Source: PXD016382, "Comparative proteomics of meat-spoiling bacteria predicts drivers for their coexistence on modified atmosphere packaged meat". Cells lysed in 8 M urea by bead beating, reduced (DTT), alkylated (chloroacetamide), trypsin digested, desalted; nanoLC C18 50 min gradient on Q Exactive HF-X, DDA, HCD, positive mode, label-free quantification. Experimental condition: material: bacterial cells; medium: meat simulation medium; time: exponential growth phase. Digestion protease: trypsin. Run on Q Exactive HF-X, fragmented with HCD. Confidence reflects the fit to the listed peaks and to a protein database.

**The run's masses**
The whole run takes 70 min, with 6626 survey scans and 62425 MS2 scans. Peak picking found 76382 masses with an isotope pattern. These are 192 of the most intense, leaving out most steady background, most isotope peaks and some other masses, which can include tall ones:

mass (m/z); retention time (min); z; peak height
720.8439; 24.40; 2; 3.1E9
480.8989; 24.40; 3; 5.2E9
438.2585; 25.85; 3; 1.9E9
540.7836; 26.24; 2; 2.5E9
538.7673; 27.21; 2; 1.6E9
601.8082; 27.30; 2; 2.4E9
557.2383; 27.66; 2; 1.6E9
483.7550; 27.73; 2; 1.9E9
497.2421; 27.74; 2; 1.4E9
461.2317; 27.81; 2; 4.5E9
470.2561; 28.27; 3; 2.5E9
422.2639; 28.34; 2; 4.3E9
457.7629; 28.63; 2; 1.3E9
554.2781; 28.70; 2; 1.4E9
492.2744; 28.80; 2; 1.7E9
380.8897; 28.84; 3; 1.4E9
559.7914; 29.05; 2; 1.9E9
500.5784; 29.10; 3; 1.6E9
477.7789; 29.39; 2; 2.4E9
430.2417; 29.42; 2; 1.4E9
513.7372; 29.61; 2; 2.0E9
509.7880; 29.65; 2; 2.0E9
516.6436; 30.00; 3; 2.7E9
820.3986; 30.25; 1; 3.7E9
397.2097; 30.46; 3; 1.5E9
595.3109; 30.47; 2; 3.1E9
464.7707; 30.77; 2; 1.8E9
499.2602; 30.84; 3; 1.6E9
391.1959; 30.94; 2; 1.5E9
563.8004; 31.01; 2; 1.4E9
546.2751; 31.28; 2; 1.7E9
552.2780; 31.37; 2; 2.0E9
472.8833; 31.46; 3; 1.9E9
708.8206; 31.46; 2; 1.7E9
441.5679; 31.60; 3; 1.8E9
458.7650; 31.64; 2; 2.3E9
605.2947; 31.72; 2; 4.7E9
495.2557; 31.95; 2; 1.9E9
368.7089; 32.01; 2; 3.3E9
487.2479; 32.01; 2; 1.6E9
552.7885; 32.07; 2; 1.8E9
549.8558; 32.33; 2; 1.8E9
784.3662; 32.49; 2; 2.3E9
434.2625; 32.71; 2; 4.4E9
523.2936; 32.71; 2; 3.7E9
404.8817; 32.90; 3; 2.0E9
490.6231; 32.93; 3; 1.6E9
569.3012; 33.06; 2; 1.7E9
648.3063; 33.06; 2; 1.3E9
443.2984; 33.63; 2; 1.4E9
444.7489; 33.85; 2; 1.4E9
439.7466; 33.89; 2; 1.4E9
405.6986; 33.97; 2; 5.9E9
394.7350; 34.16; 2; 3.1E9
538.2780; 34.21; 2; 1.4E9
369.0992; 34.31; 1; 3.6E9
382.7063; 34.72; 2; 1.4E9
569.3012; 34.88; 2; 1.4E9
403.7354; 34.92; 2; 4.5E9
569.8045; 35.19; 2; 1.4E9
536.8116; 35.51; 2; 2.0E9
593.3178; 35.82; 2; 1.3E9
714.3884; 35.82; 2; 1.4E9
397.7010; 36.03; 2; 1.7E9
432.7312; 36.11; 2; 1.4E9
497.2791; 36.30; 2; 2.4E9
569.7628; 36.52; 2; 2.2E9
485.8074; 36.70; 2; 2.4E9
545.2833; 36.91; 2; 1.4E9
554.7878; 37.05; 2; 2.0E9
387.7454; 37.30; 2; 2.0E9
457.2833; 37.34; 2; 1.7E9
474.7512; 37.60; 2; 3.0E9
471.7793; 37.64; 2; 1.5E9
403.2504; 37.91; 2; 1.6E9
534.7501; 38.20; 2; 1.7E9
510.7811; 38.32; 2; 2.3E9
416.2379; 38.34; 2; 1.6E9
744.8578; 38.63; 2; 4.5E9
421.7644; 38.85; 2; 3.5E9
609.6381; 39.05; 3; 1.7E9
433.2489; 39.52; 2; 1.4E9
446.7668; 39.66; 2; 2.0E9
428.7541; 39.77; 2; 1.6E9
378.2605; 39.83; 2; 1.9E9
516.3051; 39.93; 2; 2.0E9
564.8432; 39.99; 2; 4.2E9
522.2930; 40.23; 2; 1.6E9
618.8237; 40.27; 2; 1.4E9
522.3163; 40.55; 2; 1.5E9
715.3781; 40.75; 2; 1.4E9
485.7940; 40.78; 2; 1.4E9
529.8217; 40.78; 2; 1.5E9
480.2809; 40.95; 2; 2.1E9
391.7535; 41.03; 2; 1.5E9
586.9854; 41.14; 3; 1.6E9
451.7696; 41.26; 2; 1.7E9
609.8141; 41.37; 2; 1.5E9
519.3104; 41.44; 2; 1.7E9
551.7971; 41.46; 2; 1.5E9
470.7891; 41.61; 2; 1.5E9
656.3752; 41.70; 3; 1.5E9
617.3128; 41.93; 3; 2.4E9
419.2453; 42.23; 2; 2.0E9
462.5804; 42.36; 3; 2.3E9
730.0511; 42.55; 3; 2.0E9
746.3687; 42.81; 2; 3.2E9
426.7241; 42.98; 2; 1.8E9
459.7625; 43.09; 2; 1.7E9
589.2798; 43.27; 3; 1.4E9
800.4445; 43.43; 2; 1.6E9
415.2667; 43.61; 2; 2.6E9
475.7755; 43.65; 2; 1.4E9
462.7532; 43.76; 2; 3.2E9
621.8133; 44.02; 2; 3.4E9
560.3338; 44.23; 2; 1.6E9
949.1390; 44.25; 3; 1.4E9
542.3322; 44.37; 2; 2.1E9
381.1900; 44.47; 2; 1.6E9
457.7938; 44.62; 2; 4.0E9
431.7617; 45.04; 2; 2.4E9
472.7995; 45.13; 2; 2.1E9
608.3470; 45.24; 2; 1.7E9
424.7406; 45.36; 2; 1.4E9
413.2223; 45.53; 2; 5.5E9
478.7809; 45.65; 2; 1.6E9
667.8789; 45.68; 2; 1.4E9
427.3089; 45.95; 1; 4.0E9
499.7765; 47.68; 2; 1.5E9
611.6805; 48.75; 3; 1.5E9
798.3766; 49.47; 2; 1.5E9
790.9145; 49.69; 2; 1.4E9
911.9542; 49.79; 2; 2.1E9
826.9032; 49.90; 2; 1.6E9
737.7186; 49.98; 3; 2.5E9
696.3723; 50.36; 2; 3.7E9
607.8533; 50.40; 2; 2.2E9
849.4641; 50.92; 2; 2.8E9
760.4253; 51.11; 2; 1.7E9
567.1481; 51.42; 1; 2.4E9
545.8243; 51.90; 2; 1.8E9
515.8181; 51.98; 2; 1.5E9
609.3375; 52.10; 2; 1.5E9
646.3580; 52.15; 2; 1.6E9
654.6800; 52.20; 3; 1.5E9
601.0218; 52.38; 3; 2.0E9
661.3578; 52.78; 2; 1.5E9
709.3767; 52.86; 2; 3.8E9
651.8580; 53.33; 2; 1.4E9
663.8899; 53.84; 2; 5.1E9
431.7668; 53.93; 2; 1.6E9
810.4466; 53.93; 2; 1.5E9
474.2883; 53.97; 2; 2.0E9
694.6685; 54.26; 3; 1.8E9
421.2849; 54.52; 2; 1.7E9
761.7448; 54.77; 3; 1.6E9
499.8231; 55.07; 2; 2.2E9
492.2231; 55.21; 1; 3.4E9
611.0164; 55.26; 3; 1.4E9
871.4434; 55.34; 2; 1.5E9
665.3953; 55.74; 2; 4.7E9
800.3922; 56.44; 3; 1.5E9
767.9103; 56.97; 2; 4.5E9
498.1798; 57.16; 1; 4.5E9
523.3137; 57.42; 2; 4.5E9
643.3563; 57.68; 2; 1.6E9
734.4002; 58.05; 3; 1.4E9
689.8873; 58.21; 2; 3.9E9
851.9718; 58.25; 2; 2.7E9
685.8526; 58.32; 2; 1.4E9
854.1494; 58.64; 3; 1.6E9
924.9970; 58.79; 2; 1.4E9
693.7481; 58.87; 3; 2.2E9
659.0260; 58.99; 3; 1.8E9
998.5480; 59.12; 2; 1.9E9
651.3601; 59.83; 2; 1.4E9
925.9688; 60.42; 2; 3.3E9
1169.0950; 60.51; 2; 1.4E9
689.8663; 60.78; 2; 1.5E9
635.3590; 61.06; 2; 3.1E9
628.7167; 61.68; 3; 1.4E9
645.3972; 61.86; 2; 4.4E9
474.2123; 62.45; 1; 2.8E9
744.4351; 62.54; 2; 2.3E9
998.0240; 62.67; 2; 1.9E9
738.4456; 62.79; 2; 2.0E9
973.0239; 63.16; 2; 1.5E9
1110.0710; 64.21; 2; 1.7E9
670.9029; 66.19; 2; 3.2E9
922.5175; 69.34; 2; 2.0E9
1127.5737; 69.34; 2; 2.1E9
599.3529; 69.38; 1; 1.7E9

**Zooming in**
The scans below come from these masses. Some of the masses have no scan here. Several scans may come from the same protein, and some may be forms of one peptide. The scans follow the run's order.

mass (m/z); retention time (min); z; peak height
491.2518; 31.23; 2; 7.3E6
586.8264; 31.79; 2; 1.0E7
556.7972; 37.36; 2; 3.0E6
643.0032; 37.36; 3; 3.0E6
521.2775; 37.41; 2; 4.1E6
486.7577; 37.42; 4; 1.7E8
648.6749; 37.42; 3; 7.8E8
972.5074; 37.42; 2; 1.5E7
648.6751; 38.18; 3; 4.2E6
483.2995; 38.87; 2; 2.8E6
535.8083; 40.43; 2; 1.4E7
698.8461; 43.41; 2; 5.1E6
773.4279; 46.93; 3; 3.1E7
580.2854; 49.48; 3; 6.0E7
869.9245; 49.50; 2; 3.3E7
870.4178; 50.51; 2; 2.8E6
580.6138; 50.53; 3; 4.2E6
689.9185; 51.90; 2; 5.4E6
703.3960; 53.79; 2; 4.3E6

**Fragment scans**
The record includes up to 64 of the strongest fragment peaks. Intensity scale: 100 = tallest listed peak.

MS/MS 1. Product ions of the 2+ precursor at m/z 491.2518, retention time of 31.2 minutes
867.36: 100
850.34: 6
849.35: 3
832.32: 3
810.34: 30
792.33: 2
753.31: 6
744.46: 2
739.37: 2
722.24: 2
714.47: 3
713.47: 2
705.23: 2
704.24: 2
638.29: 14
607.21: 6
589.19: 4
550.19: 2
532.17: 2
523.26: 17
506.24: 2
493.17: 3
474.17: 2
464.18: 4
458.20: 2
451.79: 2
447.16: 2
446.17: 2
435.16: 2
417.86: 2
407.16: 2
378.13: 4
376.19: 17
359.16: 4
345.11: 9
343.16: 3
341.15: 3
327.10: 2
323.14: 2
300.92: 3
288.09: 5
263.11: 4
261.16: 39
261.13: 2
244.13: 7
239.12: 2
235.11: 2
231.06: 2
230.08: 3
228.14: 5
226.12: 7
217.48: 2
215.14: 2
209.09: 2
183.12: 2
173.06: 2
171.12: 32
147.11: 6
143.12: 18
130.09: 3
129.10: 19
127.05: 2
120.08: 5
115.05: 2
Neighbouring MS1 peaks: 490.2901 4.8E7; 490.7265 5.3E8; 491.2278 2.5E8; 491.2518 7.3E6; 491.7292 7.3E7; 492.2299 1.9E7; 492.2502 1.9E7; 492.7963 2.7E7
Peak annotations: none
Ranking: not identified

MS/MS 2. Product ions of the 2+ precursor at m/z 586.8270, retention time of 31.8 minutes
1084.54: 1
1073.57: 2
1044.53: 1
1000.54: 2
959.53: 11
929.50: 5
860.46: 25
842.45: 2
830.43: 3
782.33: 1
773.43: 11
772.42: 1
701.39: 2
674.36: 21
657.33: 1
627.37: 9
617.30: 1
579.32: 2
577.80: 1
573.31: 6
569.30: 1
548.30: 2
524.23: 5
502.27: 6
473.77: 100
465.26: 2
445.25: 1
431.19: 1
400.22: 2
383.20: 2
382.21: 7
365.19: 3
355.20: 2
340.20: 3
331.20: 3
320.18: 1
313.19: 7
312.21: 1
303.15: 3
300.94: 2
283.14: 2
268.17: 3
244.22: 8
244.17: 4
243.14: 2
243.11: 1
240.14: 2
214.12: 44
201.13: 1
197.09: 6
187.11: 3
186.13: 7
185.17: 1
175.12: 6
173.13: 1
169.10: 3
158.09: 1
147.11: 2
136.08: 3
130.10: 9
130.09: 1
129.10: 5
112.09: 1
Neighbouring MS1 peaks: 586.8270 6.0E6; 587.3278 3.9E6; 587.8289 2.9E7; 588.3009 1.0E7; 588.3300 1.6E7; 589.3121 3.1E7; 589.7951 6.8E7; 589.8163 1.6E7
Peak annotations:
| m/z | ion |
|---|---|
| 147.11 | y1+ |
| 244.17 | y2+ |
| 331.20 | y3+ |
| 445.25 | y4+ |
| 502.27 | y5+ |
| 573.31 | y6+ |
| 674.36 | y7+ |
| 773.43 | y8+ |
| 860.46 | y9+ |
| 959.53 | y10+ |
| 1073.57 | y11+ |
| 214.12 | b2+ |
| 313.19 | b3+ |
| 400.22 | b4+ |
| 842.45 | b9+ |
| 129.10 | y1-H2O+ |
| 130.09 | y1-NH3+ |
| 657.33 | y7-NH3+ |
| 197.09 | b2-NH3+ |
| 382.21 | b4-H2O+ |
| 383.20 | b4-NH3+ |
| 186.13 | a2+ |
| 169.10 | internal VS-H2O |
| 173.13 | internal VT-CO |
| 187.11 | internal VS |
| 201.13 | internal VT |
| 243.11 | internal AGN |
Ranking:
1) VNVSVTAGNSPK, probability 0.99
From: Glucosamine-6-phosphate deaminase (RAK27_16005, A0AAW9K614)

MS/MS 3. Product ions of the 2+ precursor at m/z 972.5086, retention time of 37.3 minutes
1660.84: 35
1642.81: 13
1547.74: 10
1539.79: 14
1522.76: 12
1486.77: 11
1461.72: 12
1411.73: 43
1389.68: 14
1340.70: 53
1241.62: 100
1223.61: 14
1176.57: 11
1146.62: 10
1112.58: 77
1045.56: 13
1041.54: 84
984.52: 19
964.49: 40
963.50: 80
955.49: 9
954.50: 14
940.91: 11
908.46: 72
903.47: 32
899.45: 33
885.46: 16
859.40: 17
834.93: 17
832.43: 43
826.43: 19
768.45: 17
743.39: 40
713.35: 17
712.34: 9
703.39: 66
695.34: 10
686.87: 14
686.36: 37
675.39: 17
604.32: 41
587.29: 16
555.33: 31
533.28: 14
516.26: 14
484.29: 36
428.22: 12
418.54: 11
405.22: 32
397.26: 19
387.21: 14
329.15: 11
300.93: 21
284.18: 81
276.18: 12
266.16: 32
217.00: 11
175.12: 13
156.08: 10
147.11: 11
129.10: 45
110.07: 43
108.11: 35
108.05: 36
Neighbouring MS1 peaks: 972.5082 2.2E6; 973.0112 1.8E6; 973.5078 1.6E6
Peak annotations:
| m/z | ion |
|---|---|
| 147.11 | y1+ |
| 284.18 | y2+ |
| 397.26 | y3+ |
| 484.29 | y4+ |
| 555.33 | y5+ |
| 768.45 | y7+ |
| 984.52 | y9+ |
| 1041.54 | y10+ |
| 1112.58 | y11+ |
| 1241.62 | y12+ |
| 1340.70 | y13+ |
| 1411.73 | y14+ |
| 1539.79 | y15+ |
| 834.93 | y16++ |
| 908.46 | y17++ |
| 276.18 | b2+ |
| 405.22 | b3+ |
| 533.28 | b4+ |
| 604.32 | b5+ |
| 703.39 | b6+ |
| 832.43 | b7+ |
| 903.47 | b8+ |
| 1176.57 | b11+ |
| 1389.68 | b13+ |
| 695.34 | b13++ |
| 1547.74 | b15+ |
| 1660.84 | b16+ |
| 899.45 | b17++ |
| 129.10 | y1-H2O+ |
| 266.16 | y2-H2O+ |
| 1223.61 | y12-H2O+ |
| 1522.76 | y15-NH3+ |
| 387.21 | b3-H2O+ |
| 516.26 | b4-NH3+ |
| 587.29 | b5-NH3+ |
| 686.36 | b6-NH3+ |
| 885.46 | b8-H2O+ |
| 1642.81 | b16-H2O+ |
| 675.39 | a6+ |
| 963.50 | parent-H2O++ |
| 329.15 | internal EQA |
| 428.22 | internal EQAV |
| 110.07 | imm H |
Ranking:
1) KFEQAVEAGSENVASLHK, probability 0.99
From: Small ribosomal subunit protein bS20 (rpsT, A0AAW9KB05)

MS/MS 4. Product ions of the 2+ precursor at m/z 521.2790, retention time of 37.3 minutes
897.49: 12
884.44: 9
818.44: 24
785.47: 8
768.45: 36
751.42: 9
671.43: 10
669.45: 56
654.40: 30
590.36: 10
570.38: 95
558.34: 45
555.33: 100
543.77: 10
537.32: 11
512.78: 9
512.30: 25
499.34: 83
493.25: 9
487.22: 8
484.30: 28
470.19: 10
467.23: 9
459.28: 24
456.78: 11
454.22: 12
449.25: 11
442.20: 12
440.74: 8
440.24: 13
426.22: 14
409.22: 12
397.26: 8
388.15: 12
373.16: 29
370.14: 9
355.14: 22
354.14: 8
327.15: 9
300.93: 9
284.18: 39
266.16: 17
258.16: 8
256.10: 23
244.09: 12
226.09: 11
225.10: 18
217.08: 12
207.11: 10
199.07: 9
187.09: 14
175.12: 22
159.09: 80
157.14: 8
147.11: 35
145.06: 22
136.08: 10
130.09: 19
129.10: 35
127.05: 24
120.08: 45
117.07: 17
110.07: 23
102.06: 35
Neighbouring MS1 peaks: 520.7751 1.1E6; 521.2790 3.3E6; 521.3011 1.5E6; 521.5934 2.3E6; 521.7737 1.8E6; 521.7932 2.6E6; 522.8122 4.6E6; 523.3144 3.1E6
Relative to scan 3, this peptide measures about 902.46 Da lighter. The two peak together, so the shorter may have broken off the longer in the ion source. Recurring here: scan 3's y1+, y2+, y3+, y4+, y5+ and y7+. Shifted by that mass: that scan's b13+ to 487.22 (b5+ here).
Peak annotations:
| m/z | ion |
|---|---|
| 147.11 | y1+ |
| 284.18 | y2+ |
| 397.26 | y3+ |
| 484.30 | y4+ |
| 555.33 | y5+ |
| 654.40 | y6+ |
| 768.45 | y7+ |
| 897.49 | y8+ |
| 449.25 | y8++ |
| 145.06 | b2+ |
| 388.15 | b4+ |
| 487.22 | b5+ |
| 129.10 | y1-H2O+ |
| 130.09 | y1-NH3+ |
| 266.16 | y2-H2O+ |
| 537.32 | y5-H2O+ |
| 751.42 | y7-NH3+ |
| 440.24 | y8-H2O++ |
| 440.74 | y8-NH3++ |
| 127.05 | b2-H2O+ |
| 256.10 | b3-H2O+ |
| 370.14 | b4-H2O+ |
| 470.19 | b5-NH3+ |
| 117.07 | a2+ |
| 409.22 | internal ASLH |
| 102.06 | imm E |
| 110.07 | imm H |
Ranking:
1) GSENVASLHK, probability 0.99
From: Small ribosomal subunit protein bS20 (rpsT, A0AAW9KB05)

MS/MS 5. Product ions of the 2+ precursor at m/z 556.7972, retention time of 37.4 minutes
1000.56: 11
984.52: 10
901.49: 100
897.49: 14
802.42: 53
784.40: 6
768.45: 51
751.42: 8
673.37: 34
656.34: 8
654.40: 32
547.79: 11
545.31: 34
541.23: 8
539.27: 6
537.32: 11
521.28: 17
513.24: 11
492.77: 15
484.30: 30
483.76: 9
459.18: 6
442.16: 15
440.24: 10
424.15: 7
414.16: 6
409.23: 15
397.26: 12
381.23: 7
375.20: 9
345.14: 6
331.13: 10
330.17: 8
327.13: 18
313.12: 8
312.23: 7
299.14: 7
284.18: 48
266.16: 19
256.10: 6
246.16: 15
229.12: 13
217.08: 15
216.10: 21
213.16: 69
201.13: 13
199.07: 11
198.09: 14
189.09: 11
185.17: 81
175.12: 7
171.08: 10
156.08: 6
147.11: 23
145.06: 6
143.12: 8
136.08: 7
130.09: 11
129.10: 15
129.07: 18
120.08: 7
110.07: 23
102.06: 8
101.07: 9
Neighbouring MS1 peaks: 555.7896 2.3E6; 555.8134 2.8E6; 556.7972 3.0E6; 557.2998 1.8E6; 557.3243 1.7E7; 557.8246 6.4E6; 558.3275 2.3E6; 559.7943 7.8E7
Compared with scan 4, this peptide measures about 71.04 Da heavier. Shared peaks include that scan's y1+, y2+, y3+, y4+, y6+, y7+ and y8+. Moved by the same mass: scan 4's b2+ to 216.10 (b3+ here).
Peak annotations:
| m/z | ion |
|---|---|
| 147.11 | y1+ |
| 284.18 | y2+ |
| 397.26 | y3+ |
| 484.30 | y4+ |
| 654.40 | y6+ |
| 768.45 | y7+ |
| 897.49 | y8+ |
| 984.52 | y9+ |
| 492.77 | y9++ |
| 521.28 | y10++ |
| 129.07 | b2+ |
| 216.10 | b3+ |
| 345.14 | b4+ |
| 129.10 | y1-H2O+ |
| 130.09 | y1-NH3+ |
| 266.16 | y2-H2O+ |
| 537.32 | y5-H2O+ |
| 751.42 | y7-NH3+ |
| 440.24 | y8-H2O++ |
| 483.76 | y9-H2O++ |
| 198.09 | b3-H2O+ |
| 327.13 | b4-H2O+ |
| 442.16 | b5-NH3+ |
| 541.23 | b6-NH3+ |
| 101.07 | a2+ |
| 547.79 | parent-H2O++ |
| 313.12 | internal SEN-H2O |
| 331.13 | internal SEN |
| 409.23 | internal ASLH |
| 102.06 | imm E |
| 110.07 | imm H |
Ranking:
1) AGSENVASLHK, probability 0.99
From: Small ribosomal subunit protein bS20 (rpsT, A0AAW9KB05)

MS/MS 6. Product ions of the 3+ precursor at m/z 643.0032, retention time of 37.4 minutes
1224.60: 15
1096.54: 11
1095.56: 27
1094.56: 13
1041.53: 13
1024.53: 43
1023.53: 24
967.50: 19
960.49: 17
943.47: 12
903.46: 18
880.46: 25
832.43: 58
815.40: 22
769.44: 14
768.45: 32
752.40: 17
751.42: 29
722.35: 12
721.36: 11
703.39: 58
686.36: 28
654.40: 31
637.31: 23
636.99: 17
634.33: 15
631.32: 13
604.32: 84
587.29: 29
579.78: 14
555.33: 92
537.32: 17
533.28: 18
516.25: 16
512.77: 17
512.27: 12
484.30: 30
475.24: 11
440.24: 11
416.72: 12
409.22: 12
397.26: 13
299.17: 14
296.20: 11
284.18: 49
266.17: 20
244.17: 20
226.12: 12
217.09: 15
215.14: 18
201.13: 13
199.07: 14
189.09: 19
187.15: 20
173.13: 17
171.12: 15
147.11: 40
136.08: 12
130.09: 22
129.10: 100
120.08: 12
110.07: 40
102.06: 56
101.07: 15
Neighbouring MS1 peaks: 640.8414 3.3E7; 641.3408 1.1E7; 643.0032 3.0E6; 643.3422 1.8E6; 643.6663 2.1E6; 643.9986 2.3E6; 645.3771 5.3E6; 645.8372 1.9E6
Relative to scan 3, this peptide measures about 17.01 Da lighter. The peaks in common include scan 3's b6+, b7+, b8+, y1+, y2+, y3+, y4+ and y5+. Shifted by that mass: scan 3's y7+ to 751.42, y9+ to 967.50, y10+ to 1024.53, y11+ to 1095.56, y12+ to 1224.60.
Peak annotations:
| m/z | ion |
|---|---|
| 147.11 | y1+ |
| 284.18 | y2+ |
| 397.26 | y3+ |
| 484.30 | y4+ |
| 555.33 | y5+ |
| 654.40 | y6+ |
| 751.42 | y7+ |
| 880.46 | y8+ |
| 967.50 | y9+ |
| 1024.53 | y10+ |
| 512.77 | y10++ |
| 1095.56 | y11+ |
| 1224.60 | y12+ |
| 533.28 | b4+ |
| 604.32 | b5+ |
| 703.39 | b6+ |
| 832.43 | b7+ |
| 416.72 | b7++ |
| 903.46 | b8+ |
| 960.49 | b9+ |
| 722.35 | b14++ |
| 129.10 | y1-H2O+ |
| 130.09 | y1-NH3+ |
| 266.17 | y2-H2O+ |
| 537.32 | y5-H2O+ |
| 475.24 | y9-H2O++ |
| 516.25 | b4-NH3+ |
| 587.29 | b5-NH3+ |
| 686.36 | b6-NH3+ |
| 815.40 | b7-NH3+ |
| 943.47 | b9-NH3+ |
| 579.78 | b11-H2O++ |
| 636.99 | parent-H2O+++ |
| 171.12 | internal AV |
| 173.13 | internal SL-CO |
| 189.09 | internal SE-CO |
| 199.07 | internal SE-H2O |
| 201.13 | internal SL |
| 217.09 | internal SE |
| 299.17 | internal QAV |
| 409.22 | internal ASLH |
| 101.07 | imm Q |
| 102.06 | imm E |
| 110.07 | imm H |
| 120.08 | imm F |
Ranking:
1) KFEQAVEAGSEN[Ammonia-loss]VASLHK, probability 0.70
From: Small ribosomal subunit protein bS20 (rpsT, A0AAW9KB05), if the peptide is right

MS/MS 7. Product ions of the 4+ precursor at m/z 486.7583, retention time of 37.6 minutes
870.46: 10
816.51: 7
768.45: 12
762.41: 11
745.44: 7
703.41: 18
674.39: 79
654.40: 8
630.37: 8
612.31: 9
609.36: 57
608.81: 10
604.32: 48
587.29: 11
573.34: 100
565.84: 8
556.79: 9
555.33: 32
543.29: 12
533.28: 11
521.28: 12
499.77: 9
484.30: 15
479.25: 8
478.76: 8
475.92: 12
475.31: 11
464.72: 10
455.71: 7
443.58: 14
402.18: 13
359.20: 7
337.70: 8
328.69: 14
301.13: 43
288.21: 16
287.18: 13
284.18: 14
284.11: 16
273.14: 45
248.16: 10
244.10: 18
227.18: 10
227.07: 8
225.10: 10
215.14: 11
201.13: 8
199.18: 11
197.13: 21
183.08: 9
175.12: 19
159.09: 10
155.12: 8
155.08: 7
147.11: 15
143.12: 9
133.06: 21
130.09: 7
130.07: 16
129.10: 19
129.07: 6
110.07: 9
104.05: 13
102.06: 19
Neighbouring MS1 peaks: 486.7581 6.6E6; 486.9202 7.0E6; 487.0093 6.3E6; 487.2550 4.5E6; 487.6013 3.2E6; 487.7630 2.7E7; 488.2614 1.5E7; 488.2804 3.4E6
The same neutral mass as scan 3, in a different charge state and at about the same time. Shared peaks include that scan's b4+, b5+, y1+, y2+, y4+, y5+ and y7+.
Peak annotations:
| m/z | ion |
|---|---|
| 147.11 | y1+ |
| 284.18 | y2+ |
| 484.30 | y4+ |
| 555.33 | y5+ |
| 654.40 | y6+ |
| 768.45 | y7+ |
| 521.28 | y10++ |
| 556.79 | y11++ |
| 533.28 | b4+ |
| 604.32 | b5+ |
| 129.10 | y1-H2O+ |
| 130.09 | y1-NH3+ |
| 612.31 | y12-H2O++ |
| 587.29 | b5-NH3+ |
| 102.06 | imm E |
| 110.07 | imm H |
Ranking:
1) KFEQAVEAGSENVASLHK, probability 0.99
From: Small ribosomal subunit protein bS20 (rpsT, A0AAW9KB05)

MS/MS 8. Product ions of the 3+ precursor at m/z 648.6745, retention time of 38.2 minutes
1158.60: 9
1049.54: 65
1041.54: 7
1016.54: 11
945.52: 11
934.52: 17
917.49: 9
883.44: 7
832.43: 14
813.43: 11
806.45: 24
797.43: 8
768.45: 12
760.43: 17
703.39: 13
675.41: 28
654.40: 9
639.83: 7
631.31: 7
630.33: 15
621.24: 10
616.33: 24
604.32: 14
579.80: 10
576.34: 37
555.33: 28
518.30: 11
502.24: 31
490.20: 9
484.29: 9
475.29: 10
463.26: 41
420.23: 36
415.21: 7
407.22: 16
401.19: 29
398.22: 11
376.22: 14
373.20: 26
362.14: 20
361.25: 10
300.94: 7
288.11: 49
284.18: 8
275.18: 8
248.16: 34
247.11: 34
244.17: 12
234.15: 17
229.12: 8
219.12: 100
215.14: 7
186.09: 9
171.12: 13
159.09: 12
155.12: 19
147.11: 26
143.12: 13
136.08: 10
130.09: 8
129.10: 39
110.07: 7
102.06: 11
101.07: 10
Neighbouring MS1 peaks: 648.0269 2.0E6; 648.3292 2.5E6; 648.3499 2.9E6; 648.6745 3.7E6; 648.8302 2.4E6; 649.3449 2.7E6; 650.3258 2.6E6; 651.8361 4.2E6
Same neutral mass as scan 3, in a different charge state. Recurring here: scan 3's b6+, b7+, y1+, y2+, y4+, y5+, y7+ and y10+.
Peak annotations:
| m/z | ion |
|---|---|
| 147.11 | y1+ |
| 284.18 | y2+ |
| 484.29 | y4+ |
| 555.33 | y5+ |
| 654.40 | y6+ |
| 768.45 | y7+ |
| 1041.54 | y10+ |
| 604.32 | b5+ |
| 703.39 | b6+ |
| 832.43 | b7+ |
| 129.10 | y1-H2O+ |
| 130.09 | y1-NH3+ |
| 101.07 | imm Q |
| 102.06 | imm E |
| 110.07 | imm H |
Ranking:
1) KFEQAVEAGSENVASLHK, probability 0.90
From: Small ribosomal subunit protein bS20 (rpsT, A0AAW9KB05)

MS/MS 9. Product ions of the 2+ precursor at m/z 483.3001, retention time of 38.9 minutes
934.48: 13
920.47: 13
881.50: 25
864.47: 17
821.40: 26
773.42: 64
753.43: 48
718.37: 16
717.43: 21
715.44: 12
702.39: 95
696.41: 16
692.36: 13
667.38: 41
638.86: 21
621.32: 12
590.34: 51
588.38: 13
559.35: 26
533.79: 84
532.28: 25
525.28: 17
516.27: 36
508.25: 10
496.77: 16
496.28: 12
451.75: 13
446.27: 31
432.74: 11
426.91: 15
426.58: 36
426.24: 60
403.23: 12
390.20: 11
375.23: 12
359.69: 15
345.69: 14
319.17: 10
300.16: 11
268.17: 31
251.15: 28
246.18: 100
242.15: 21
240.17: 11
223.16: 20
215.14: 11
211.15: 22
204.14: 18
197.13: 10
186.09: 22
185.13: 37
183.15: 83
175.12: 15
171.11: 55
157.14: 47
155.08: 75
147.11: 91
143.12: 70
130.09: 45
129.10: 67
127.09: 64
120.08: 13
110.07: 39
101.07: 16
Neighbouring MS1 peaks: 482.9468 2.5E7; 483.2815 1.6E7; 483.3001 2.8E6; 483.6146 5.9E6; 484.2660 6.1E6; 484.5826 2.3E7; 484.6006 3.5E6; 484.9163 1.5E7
Peak annotations:
| m/z | ion |
|---|---|
| 147.11 | y1+ |
| 204.14 | y2+ |
| 319.17 | y3+ |
| 390.20 | y4+ |
| 715.44 | y7+ |
| 251.15 | b2+ |
| 129.10 | y1-H2O+ |
| 130.09 | y1-NH3+ |
| 223.16 | a2+ |
| 110.07 | imm H |
Ranking:
1) HLVLIAN[Deamidated]GK, probability 0.75
From: Glucosamine-6-phosphate deaminase (RAK27_16005, A0AAW9K614), if the peptide is right

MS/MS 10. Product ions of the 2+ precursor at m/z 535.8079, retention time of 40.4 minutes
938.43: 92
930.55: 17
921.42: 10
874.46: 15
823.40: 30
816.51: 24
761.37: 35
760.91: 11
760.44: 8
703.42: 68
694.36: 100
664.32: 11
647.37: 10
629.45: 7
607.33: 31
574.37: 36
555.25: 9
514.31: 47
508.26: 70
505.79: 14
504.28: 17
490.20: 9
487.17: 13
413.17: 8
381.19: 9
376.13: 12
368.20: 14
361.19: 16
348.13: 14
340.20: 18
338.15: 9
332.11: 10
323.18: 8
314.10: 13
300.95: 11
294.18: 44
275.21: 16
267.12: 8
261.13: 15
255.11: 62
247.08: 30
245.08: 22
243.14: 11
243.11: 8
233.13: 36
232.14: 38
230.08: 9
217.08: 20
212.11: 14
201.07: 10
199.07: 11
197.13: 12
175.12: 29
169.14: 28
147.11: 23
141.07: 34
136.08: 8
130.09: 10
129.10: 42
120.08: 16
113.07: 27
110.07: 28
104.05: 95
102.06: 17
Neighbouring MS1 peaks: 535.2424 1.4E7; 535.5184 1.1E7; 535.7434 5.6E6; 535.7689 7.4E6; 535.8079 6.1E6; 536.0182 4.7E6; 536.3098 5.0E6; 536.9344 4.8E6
Peak annotations:
| m/z | ion |
|---|---|
| 175.12 | y1+ |
| 574.37 | y5+ |
| 703.42 | y6+ |
| 816.51 | y7+ |
| 930.55 | y8+ |
| 141.07 | b1+ |
| 255.11 | b2+ |
| 368.20 | b3+ |
| 113.07 | a1+ |
| 340.20 | a3+ |
| 102.06 | imm E |
Ranking:
1) [Carbamyl]-PNIESAIKR, probability 0.85
From: Small ribosomal subunit protein bS20 (rpsT, A0AAW9KB05)

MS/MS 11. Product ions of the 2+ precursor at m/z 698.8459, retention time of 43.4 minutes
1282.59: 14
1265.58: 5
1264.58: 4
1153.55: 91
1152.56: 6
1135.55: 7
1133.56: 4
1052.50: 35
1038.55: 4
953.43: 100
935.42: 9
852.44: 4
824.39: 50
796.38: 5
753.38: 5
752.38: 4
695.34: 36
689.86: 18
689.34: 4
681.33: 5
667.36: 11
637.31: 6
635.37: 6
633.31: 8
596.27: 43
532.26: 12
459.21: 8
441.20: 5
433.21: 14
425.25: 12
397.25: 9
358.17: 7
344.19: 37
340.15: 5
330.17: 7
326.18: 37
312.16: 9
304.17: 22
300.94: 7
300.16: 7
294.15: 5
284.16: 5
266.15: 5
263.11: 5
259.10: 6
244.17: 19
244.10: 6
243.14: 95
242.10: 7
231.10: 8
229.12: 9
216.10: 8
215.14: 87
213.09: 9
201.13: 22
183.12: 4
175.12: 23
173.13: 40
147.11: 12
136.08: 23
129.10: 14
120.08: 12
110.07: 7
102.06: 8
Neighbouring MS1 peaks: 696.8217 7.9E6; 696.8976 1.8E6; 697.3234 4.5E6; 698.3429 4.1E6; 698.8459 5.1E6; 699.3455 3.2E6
Peak annotations:
| m/z | ion |
|---|---|
| 175.12 | y1+ |
| 304.17 | y2+ |
| 433.21 | y3+ |
| 596.27 | y4+ |
| 695.34 | y5+ |
| 824.39 | y6+ |
| 953.43 | y7+ |
| 1052.50 | y8+ |
| 1153.55 | y9+ |
| 1282.59 | y10+ |
| 243.14 | b2+ |
| 344.19 | b3+ |
| 935.42 | y7-H2O+ |
| 1135.55 | y9-H2O+ |
| 1264.58 | y10-H2O+ |
| 1265.58 | y10-NH3+ |
| 326.18 | b3-H2O+ |
| 425.25 | b4-H2O+ |
| 215.14 | a2+ |
| 689.34 | parent-H2O++ |
| 173.13 | internal TV-CO |
| 183.12 | internal TV-H2O |
| 201.13 | internal TV |
| 213.09 | internal ET-H2O |
| 229.12 | internal VE |
| 231.10 | internal ET |
| 259.10 | internal EE |
| 312.16 | internal ETV-H2O |
| 330.17 | internal ETV |
| 340.15 | internal VEE-H2O |
| 358.17 | internal VEE |
| 459.21 | internal ETVE |
| 102.06 | imm E |
| 136.08 | imm Y |
Ranking:
1) IETVEEVYEER as its M+1 isotope, probability 0.99
From: Siphovirus ReqiPepy6 Gp37-like family protein (RAK27_06025, A0AAW9JSE6)

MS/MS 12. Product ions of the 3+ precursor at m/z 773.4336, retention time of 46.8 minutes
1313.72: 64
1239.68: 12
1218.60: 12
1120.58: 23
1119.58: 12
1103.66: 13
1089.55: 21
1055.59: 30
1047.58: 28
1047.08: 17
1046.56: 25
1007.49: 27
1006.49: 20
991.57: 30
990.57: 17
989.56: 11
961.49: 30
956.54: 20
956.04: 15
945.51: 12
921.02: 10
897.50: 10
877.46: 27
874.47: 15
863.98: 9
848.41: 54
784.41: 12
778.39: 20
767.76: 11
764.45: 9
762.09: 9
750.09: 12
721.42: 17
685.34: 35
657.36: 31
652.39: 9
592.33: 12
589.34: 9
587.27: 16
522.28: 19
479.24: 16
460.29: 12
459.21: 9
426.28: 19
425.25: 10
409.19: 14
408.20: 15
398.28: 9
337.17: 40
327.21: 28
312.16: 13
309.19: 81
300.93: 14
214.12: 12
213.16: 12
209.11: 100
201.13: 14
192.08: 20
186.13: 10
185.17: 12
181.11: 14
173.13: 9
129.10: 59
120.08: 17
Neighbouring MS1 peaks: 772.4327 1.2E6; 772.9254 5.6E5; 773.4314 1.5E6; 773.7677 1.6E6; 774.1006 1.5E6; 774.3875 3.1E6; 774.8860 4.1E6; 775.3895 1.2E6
Peak annotations:
| m/z | ion |
|---|---|
| 460.29 | y4+ |
| 874.47 | y8+ |
| 945.51 | y9+ |
| 1046.56 | y10+ |
| 1313.72 | y13+ |
| 657.36 | y13++ |
| 721.42 | y14++ |
| 863.98 | y17++ |
| 956.04 | y19++ |
| 991.57 | y20++ |
| 1055.59 | y21++ |
| 209.11 | b2+ |
| 337.17 | b3+ |
| 408.20 | b4+ |
| 479.24 | b5+ |
| 592.33 | b6+ |
| 778.39 | b8+ |
| 877.46 | b9+ |
| 1047.08 | y21-NH3++ |
| 181.11 | a2+ |
| 767.76 | parent-NH3+++ |
| 956.54 | y19++ M+1 |
| 1047.58 | y21-NH3++ M+1 |
Ranking:
1) AHQAALDAVKPGITAGELDTIAR, probability 0.99
From: Xaa-Pro peptidase family protein (RAK27_06800, A0AAW9K7V1)
Apparently also in the isolation window: ISEEQLYYLM[Oxidation]SR (2+), giving b2+ 201.13, y3+ 409.19, b4+ 459.21, y4+ 522.28, b5+ 587.27, y5+ 685.34, y6+ 848.41, y7+ 961.49, y8+ 1089.55, y9+ 1218.60

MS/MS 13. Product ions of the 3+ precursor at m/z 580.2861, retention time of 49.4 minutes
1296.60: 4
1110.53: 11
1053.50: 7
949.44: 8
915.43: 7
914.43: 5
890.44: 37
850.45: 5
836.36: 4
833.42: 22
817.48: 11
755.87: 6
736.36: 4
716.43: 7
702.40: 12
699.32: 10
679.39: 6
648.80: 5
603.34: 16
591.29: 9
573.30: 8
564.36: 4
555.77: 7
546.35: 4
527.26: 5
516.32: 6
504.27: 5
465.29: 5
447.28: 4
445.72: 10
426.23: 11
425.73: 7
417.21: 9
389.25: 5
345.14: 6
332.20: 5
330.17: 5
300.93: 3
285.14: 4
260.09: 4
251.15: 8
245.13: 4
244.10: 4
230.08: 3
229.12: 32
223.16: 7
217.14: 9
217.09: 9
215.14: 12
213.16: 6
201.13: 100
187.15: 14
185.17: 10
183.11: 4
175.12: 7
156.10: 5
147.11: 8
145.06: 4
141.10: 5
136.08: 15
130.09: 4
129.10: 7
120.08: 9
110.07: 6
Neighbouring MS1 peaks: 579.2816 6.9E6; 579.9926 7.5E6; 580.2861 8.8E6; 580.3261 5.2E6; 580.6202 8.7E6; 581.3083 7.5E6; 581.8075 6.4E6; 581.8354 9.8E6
Peak annotations:
| m/z | ion |
|---|---|
| 175.12 | y1+ |
| 426.23 | y3+ |
| 573.30 | y4+ |
| 736.36 | y5+ |
| 833.42 | y6+ |
| 417.21 | y6++ |
| 890.44 | y7+ |
| 445.72 | y7++ |
| 1053.50 | y8+ |
| 527.26 | y8++ |
| 1110.53 | y9+ |
| 555.77 | y9++ |
| 591.29 | y10++ |
| 1296.60 | y11+ |
| 648.80 | y11++ |
| 699.32 | y12++ |
| 755.87 | y13++ |
| 229.12 | b2+ |
| 201.13 | a2+ |
| 187.15 | internal IT-CO |
| 215.14 | internal IT |
| 217.09 | internal TD |
| 244.10 | internal DAG |
| 330.17 | internal ITD |
| 345.14 | internal TDAG |
| 110.07 | imm H |
| 120.08 | imm F |
| 136.08 | imm Y |
Ranking:
1) DIITDAGYGPYFNHR, probability 0.99
From: Xaa-Pro peptidase family protein (RAK27_06800, A0AAW9K7V1)
Apparently also in the isolation window: HILTVDNGATIVDLEK (3+), giving y1+ 147.11, b2+ 251.15, y3+ 389.25, b4+ 465.29, y4+ 504.27, b5+ 564.36, y5+ 603.34, y6+ 716.43, y7+ 817.48, b8+ 850.45

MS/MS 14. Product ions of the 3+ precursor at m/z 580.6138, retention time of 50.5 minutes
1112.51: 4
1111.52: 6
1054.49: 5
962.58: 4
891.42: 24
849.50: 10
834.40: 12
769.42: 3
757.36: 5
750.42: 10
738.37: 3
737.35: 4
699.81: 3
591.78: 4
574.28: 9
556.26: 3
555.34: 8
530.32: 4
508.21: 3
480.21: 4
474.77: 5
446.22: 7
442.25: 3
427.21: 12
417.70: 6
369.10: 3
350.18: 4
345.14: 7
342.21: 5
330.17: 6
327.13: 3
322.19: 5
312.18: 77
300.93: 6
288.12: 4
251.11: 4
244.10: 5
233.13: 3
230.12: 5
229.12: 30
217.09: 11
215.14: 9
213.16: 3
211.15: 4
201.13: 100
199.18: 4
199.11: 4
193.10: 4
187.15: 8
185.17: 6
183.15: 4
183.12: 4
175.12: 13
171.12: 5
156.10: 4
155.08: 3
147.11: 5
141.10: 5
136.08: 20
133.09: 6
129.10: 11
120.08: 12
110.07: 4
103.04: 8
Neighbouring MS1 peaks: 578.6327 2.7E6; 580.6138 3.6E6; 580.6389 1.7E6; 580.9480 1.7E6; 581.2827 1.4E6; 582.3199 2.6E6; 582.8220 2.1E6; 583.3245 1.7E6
Compared with scan 13, the neutral mass is about 0.98 Da heavier. The peaks in common include that scan's b2+ and y1+. Shifted by that mass, divided by the ion's charge: scan 13's y3+ to 427.21, y4+ to 574.28, y5+ to 737.35, y6+ to 834.40, y6++ to 417.70.
Peak annotations:
| m/z | ion |
|---|---|
| 175.12 | y1+ |
| 312.18 | y2+ |
| 427.21 | y3+ |
| 574.28 | y4+ |
| 737.35 | y5+ |
| 834.40 | y6+ |
| 417.70 | y6++ |
| 891.42 | y7+ |
| 446.22 | y7++ |
| 1054.49 | y8+ |
| 1111.52 | y9+ |
| 556.26 | y9++ |
| 591.78 | y10++ |
| 699.81 | y12++ |
| 229.12 | b2+ |
| 342.21 | b3+ |
| 201.13 | a2+ |
| 155.08 | internal GP |
| 187.15 | internal IT-CO |
| 215.14 | internal IT |
| 217.09 | internal TD |
| 244.10 | internal DAG |
| 288.12 | internal TDA |
| 330.17 | internal ITD |
| 345.14 | internal TDAG |
| 110.07 | imm H |
| 120.08 | imm F |
| 136.08 | imm Y |
Ranking:
1) DIITDAGYGPYFN[Deamidated]HR, probability 0.99
From: Xaa-Pro peptidase family protein (RAK27_06800, A0AAW9K7V1)

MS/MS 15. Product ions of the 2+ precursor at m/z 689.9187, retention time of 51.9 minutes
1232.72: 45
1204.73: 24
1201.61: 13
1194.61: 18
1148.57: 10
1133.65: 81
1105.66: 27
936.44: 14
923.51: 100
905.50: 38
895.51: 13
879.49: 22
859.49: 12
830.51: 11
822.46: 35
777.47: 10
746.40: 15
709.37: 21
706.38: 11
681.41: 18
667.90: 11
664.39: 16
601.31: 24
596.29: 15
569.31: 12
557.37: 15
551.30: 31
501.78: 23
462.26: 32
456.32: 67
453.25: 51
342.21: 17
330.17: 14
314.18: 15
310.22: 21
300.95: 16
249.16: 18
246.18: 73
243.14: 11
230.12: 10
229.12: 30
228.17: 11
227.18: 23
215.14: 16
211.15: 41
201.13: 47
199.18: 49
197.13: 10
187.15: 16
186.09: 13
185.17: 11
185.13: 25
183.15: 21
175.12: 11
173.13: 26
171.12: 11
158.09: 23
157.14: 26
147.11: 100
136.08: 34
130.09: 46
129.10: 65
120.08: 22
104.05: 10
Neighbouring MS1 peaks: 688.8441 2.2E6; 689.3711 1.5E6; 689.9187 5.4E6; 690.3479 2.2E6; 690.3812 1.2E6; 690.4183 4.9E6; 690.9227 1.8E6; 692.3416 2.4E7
Peak annotations:
| m/z | ion |
|---|---|
| 147.11 | y1+ |
| 246.18 | y2+ |
| 456.32 | y4+ |
| 557.37 | y5+ |
| 596.29 | b4+ |
| 709.37 | b5+ |
| 822.46 | b6+ |
| 923.51 | b7+ |
| 462.26 | b7++ |
| 1133.65 | b9+ |
| 1232.72 | b10+ |
| 129.10 | y1-H2O+ |
| 130.09 | y1-NH3+ |
| 228.17 | y2-H2O+ |
| 905.50 | b7-H2O+ |
| 453.25 | b7-H2O++ |
| 501.78 | b8-H2O++ |
| 895.51 | a7+ |
| 1105.66 | a9+ |
| 1204.73 | a10+ |
| 681.41 | parent-NH3++ |
| 183.15 | internal PL-CO |
| 187.15 | internal IT-CO |
| 197.13 | internal IT-H2O |
| 199.18 | internal II-CO |
| 211.15 | internal PL |
| 215.14 | internal IT |
| 227.18 | internal II |
| 243.14 | internal EI |
| 310.22 | internal PLV |
| 120.08 | imm F |
| 136.08 | imm Y |
Ranking:
1) RFYEIITPLVK, probability 0.99
From: Glucosamine-6-phosphate deaminase (RAK27_16005, A0AAW9K614)

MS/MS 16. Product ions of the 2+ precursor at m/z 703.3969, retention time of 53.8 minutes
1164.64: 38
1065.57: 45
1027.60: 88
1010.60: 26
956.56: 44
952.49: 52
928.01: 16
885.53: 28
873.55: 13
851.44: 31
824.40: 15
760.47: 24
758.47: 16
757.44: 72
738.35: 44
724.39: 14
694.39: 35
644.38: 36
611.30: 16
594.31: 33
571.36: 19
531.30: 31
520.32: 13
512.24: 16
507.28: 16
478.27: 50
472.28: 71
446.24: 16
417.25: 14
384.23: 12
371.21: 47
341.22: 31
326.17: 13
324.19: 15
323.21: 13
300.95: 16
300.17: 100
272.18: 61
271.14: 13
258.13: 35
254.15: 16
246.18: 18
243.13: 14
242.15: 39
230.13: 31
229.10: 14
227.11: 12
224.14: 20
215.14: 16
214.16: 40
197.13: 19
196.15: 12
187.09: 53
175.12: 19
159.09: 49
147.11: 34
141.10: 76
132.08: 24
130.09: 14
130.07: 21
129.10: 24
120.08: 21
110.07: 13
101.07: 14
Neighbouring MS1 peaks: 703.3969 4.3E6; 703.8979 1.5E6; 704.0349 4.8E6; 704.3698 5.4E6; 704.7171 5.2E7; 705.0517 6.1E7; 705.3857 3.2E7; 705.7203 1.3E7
Peak annotations:
| m/z | ion |
|---|---|
| 175.12 | y1+ |
| 446.24 | y4+ |
| 738.35 | y6+ |
| 851.44 | y7+ |
| 952.49 | y8+ |
| 1065.57 | y9+ |
| 1164.64 | y10+ |
| 242.15 | b2+ |
| 341.22 | b3+ |
| 371.21 | y3-H2O+ |
| 224.14 | b2-H2O+ |
| 323.21 | b3-H2O+ |
| 324.19 | b3-NH3+ |
| 101.07 | a1+ |
| 214.16 | a2+ |
| 694.39 | parent-H2O++ |
Ranking:
1) QLVLTIYEGVDR, probability 0.99
From: Siphovirus ReqiPepy6 Gp37-like family protein (RAK27_06025, A0AAW9JSE6)

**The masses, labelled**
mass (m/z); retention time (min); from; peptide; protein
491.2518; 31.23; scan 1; unknown; -
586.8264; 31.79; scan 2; VNVSVTAGNSPK; Glucosamine-6-phosphate deaminase (A0AAW9K614)
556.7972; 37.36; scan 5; AGSENVASLHK; rpsT
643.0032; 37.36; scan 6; KFEQAVEAGSEN[Ammonia-loss]VASLHK (uncertain); rpsT, if the peptide is right
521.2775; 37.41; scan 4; GSENVASLHK; rpsT
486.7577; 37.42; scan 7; KFEQAVEAGSENVASLHK; rpsT
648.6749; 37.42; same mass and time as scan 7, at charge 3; KFEQAVEAGSENVASLHK; rpsT
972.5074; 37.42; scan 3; KFEQAVEAGSENVASLHK; rpsT
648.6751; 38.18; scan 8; KFEQAVEAGSENVASLHK; rpsT
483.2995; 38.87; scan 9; HLVLIAN[Deamidated]GK (uncertain); Glucosamine-6-phosphate deaminase (A0AAW9K614), if the peptide is right
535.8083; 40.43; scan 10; [Carbamyl]-PNIESAIKR; rpsT
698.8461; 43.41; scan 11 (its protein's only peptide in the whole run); IETVEEVYEER as its M+1 isotope; Siphovirus ReqiPepy6 Gp37-like family protein (A0AAW9JSE6) (rests on one peptide)
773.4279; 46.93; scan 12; AHQAALDAVKPGITAGELDTIAR; Xaa-Pro peptidase family protein (A0AAW9K7V1)
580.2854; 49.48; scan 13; DIITDAGYGPYFNHR; Xaa-Pro peptidase family protein (A0AAW9K7V1)
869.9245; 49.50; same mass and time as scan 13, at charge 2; DIITDAGYGPYFNHR; Xaa-Pro peptidase family protein (A0AAW9K7V1)
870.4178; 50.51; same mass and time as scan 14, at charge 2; DIITDAGYGPYFN[Deamidated]HR; Xaa-Pro peptidase family protein (A0AAW9K7V1)
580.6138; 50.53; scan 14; DIITDAGYGPYFN[Deamidated]HR; Xaa-Pro peptidase family protein (A0AAW9K7V1)
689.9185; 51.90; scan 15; RFYEIITPLVK; Glucosamine-6-phosphate deaminase (A0AAW9K614)
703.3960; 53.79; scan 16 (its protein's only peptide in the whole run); QLVLTIYEGVDR; Siphovirus ReqiPepy6 Gp37-like family protein (A0AAW9JSE6) (rests on one peptide)

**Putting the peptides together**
- Scans 2 and 15: 2 peptides of Glucosamine-6-phosphate deaminase (RAK27_16005, A0AAW9K614). These scans cover residues 30-52 of its 236 residues. Scan 9 may belong here too.
- Scans 3, 4, 5, 7, 8 and 10: 4 peptides of Small ribosomal subunit protein bS20 (rpsT, A0AAW9KB05). These scans cover residues 2-10 and 34-51 of its 84 residues. Scan 6 may belong here too.
- Scans 11 and 16: 2 peptides of Siphovirus ReqiPepy6 Gp37-like family protein (RAK27_06025, A0AAW9JSE6). These scans cover residues 181-192 and 333-343 of its 367 residues.
- Scans 12, 13 and 14: 2 peptides of Xaa-Pro peptidase family protein (RAK27_06800, A0AAW9K7V1). These scans cover residues 259-296 of its 366 residues.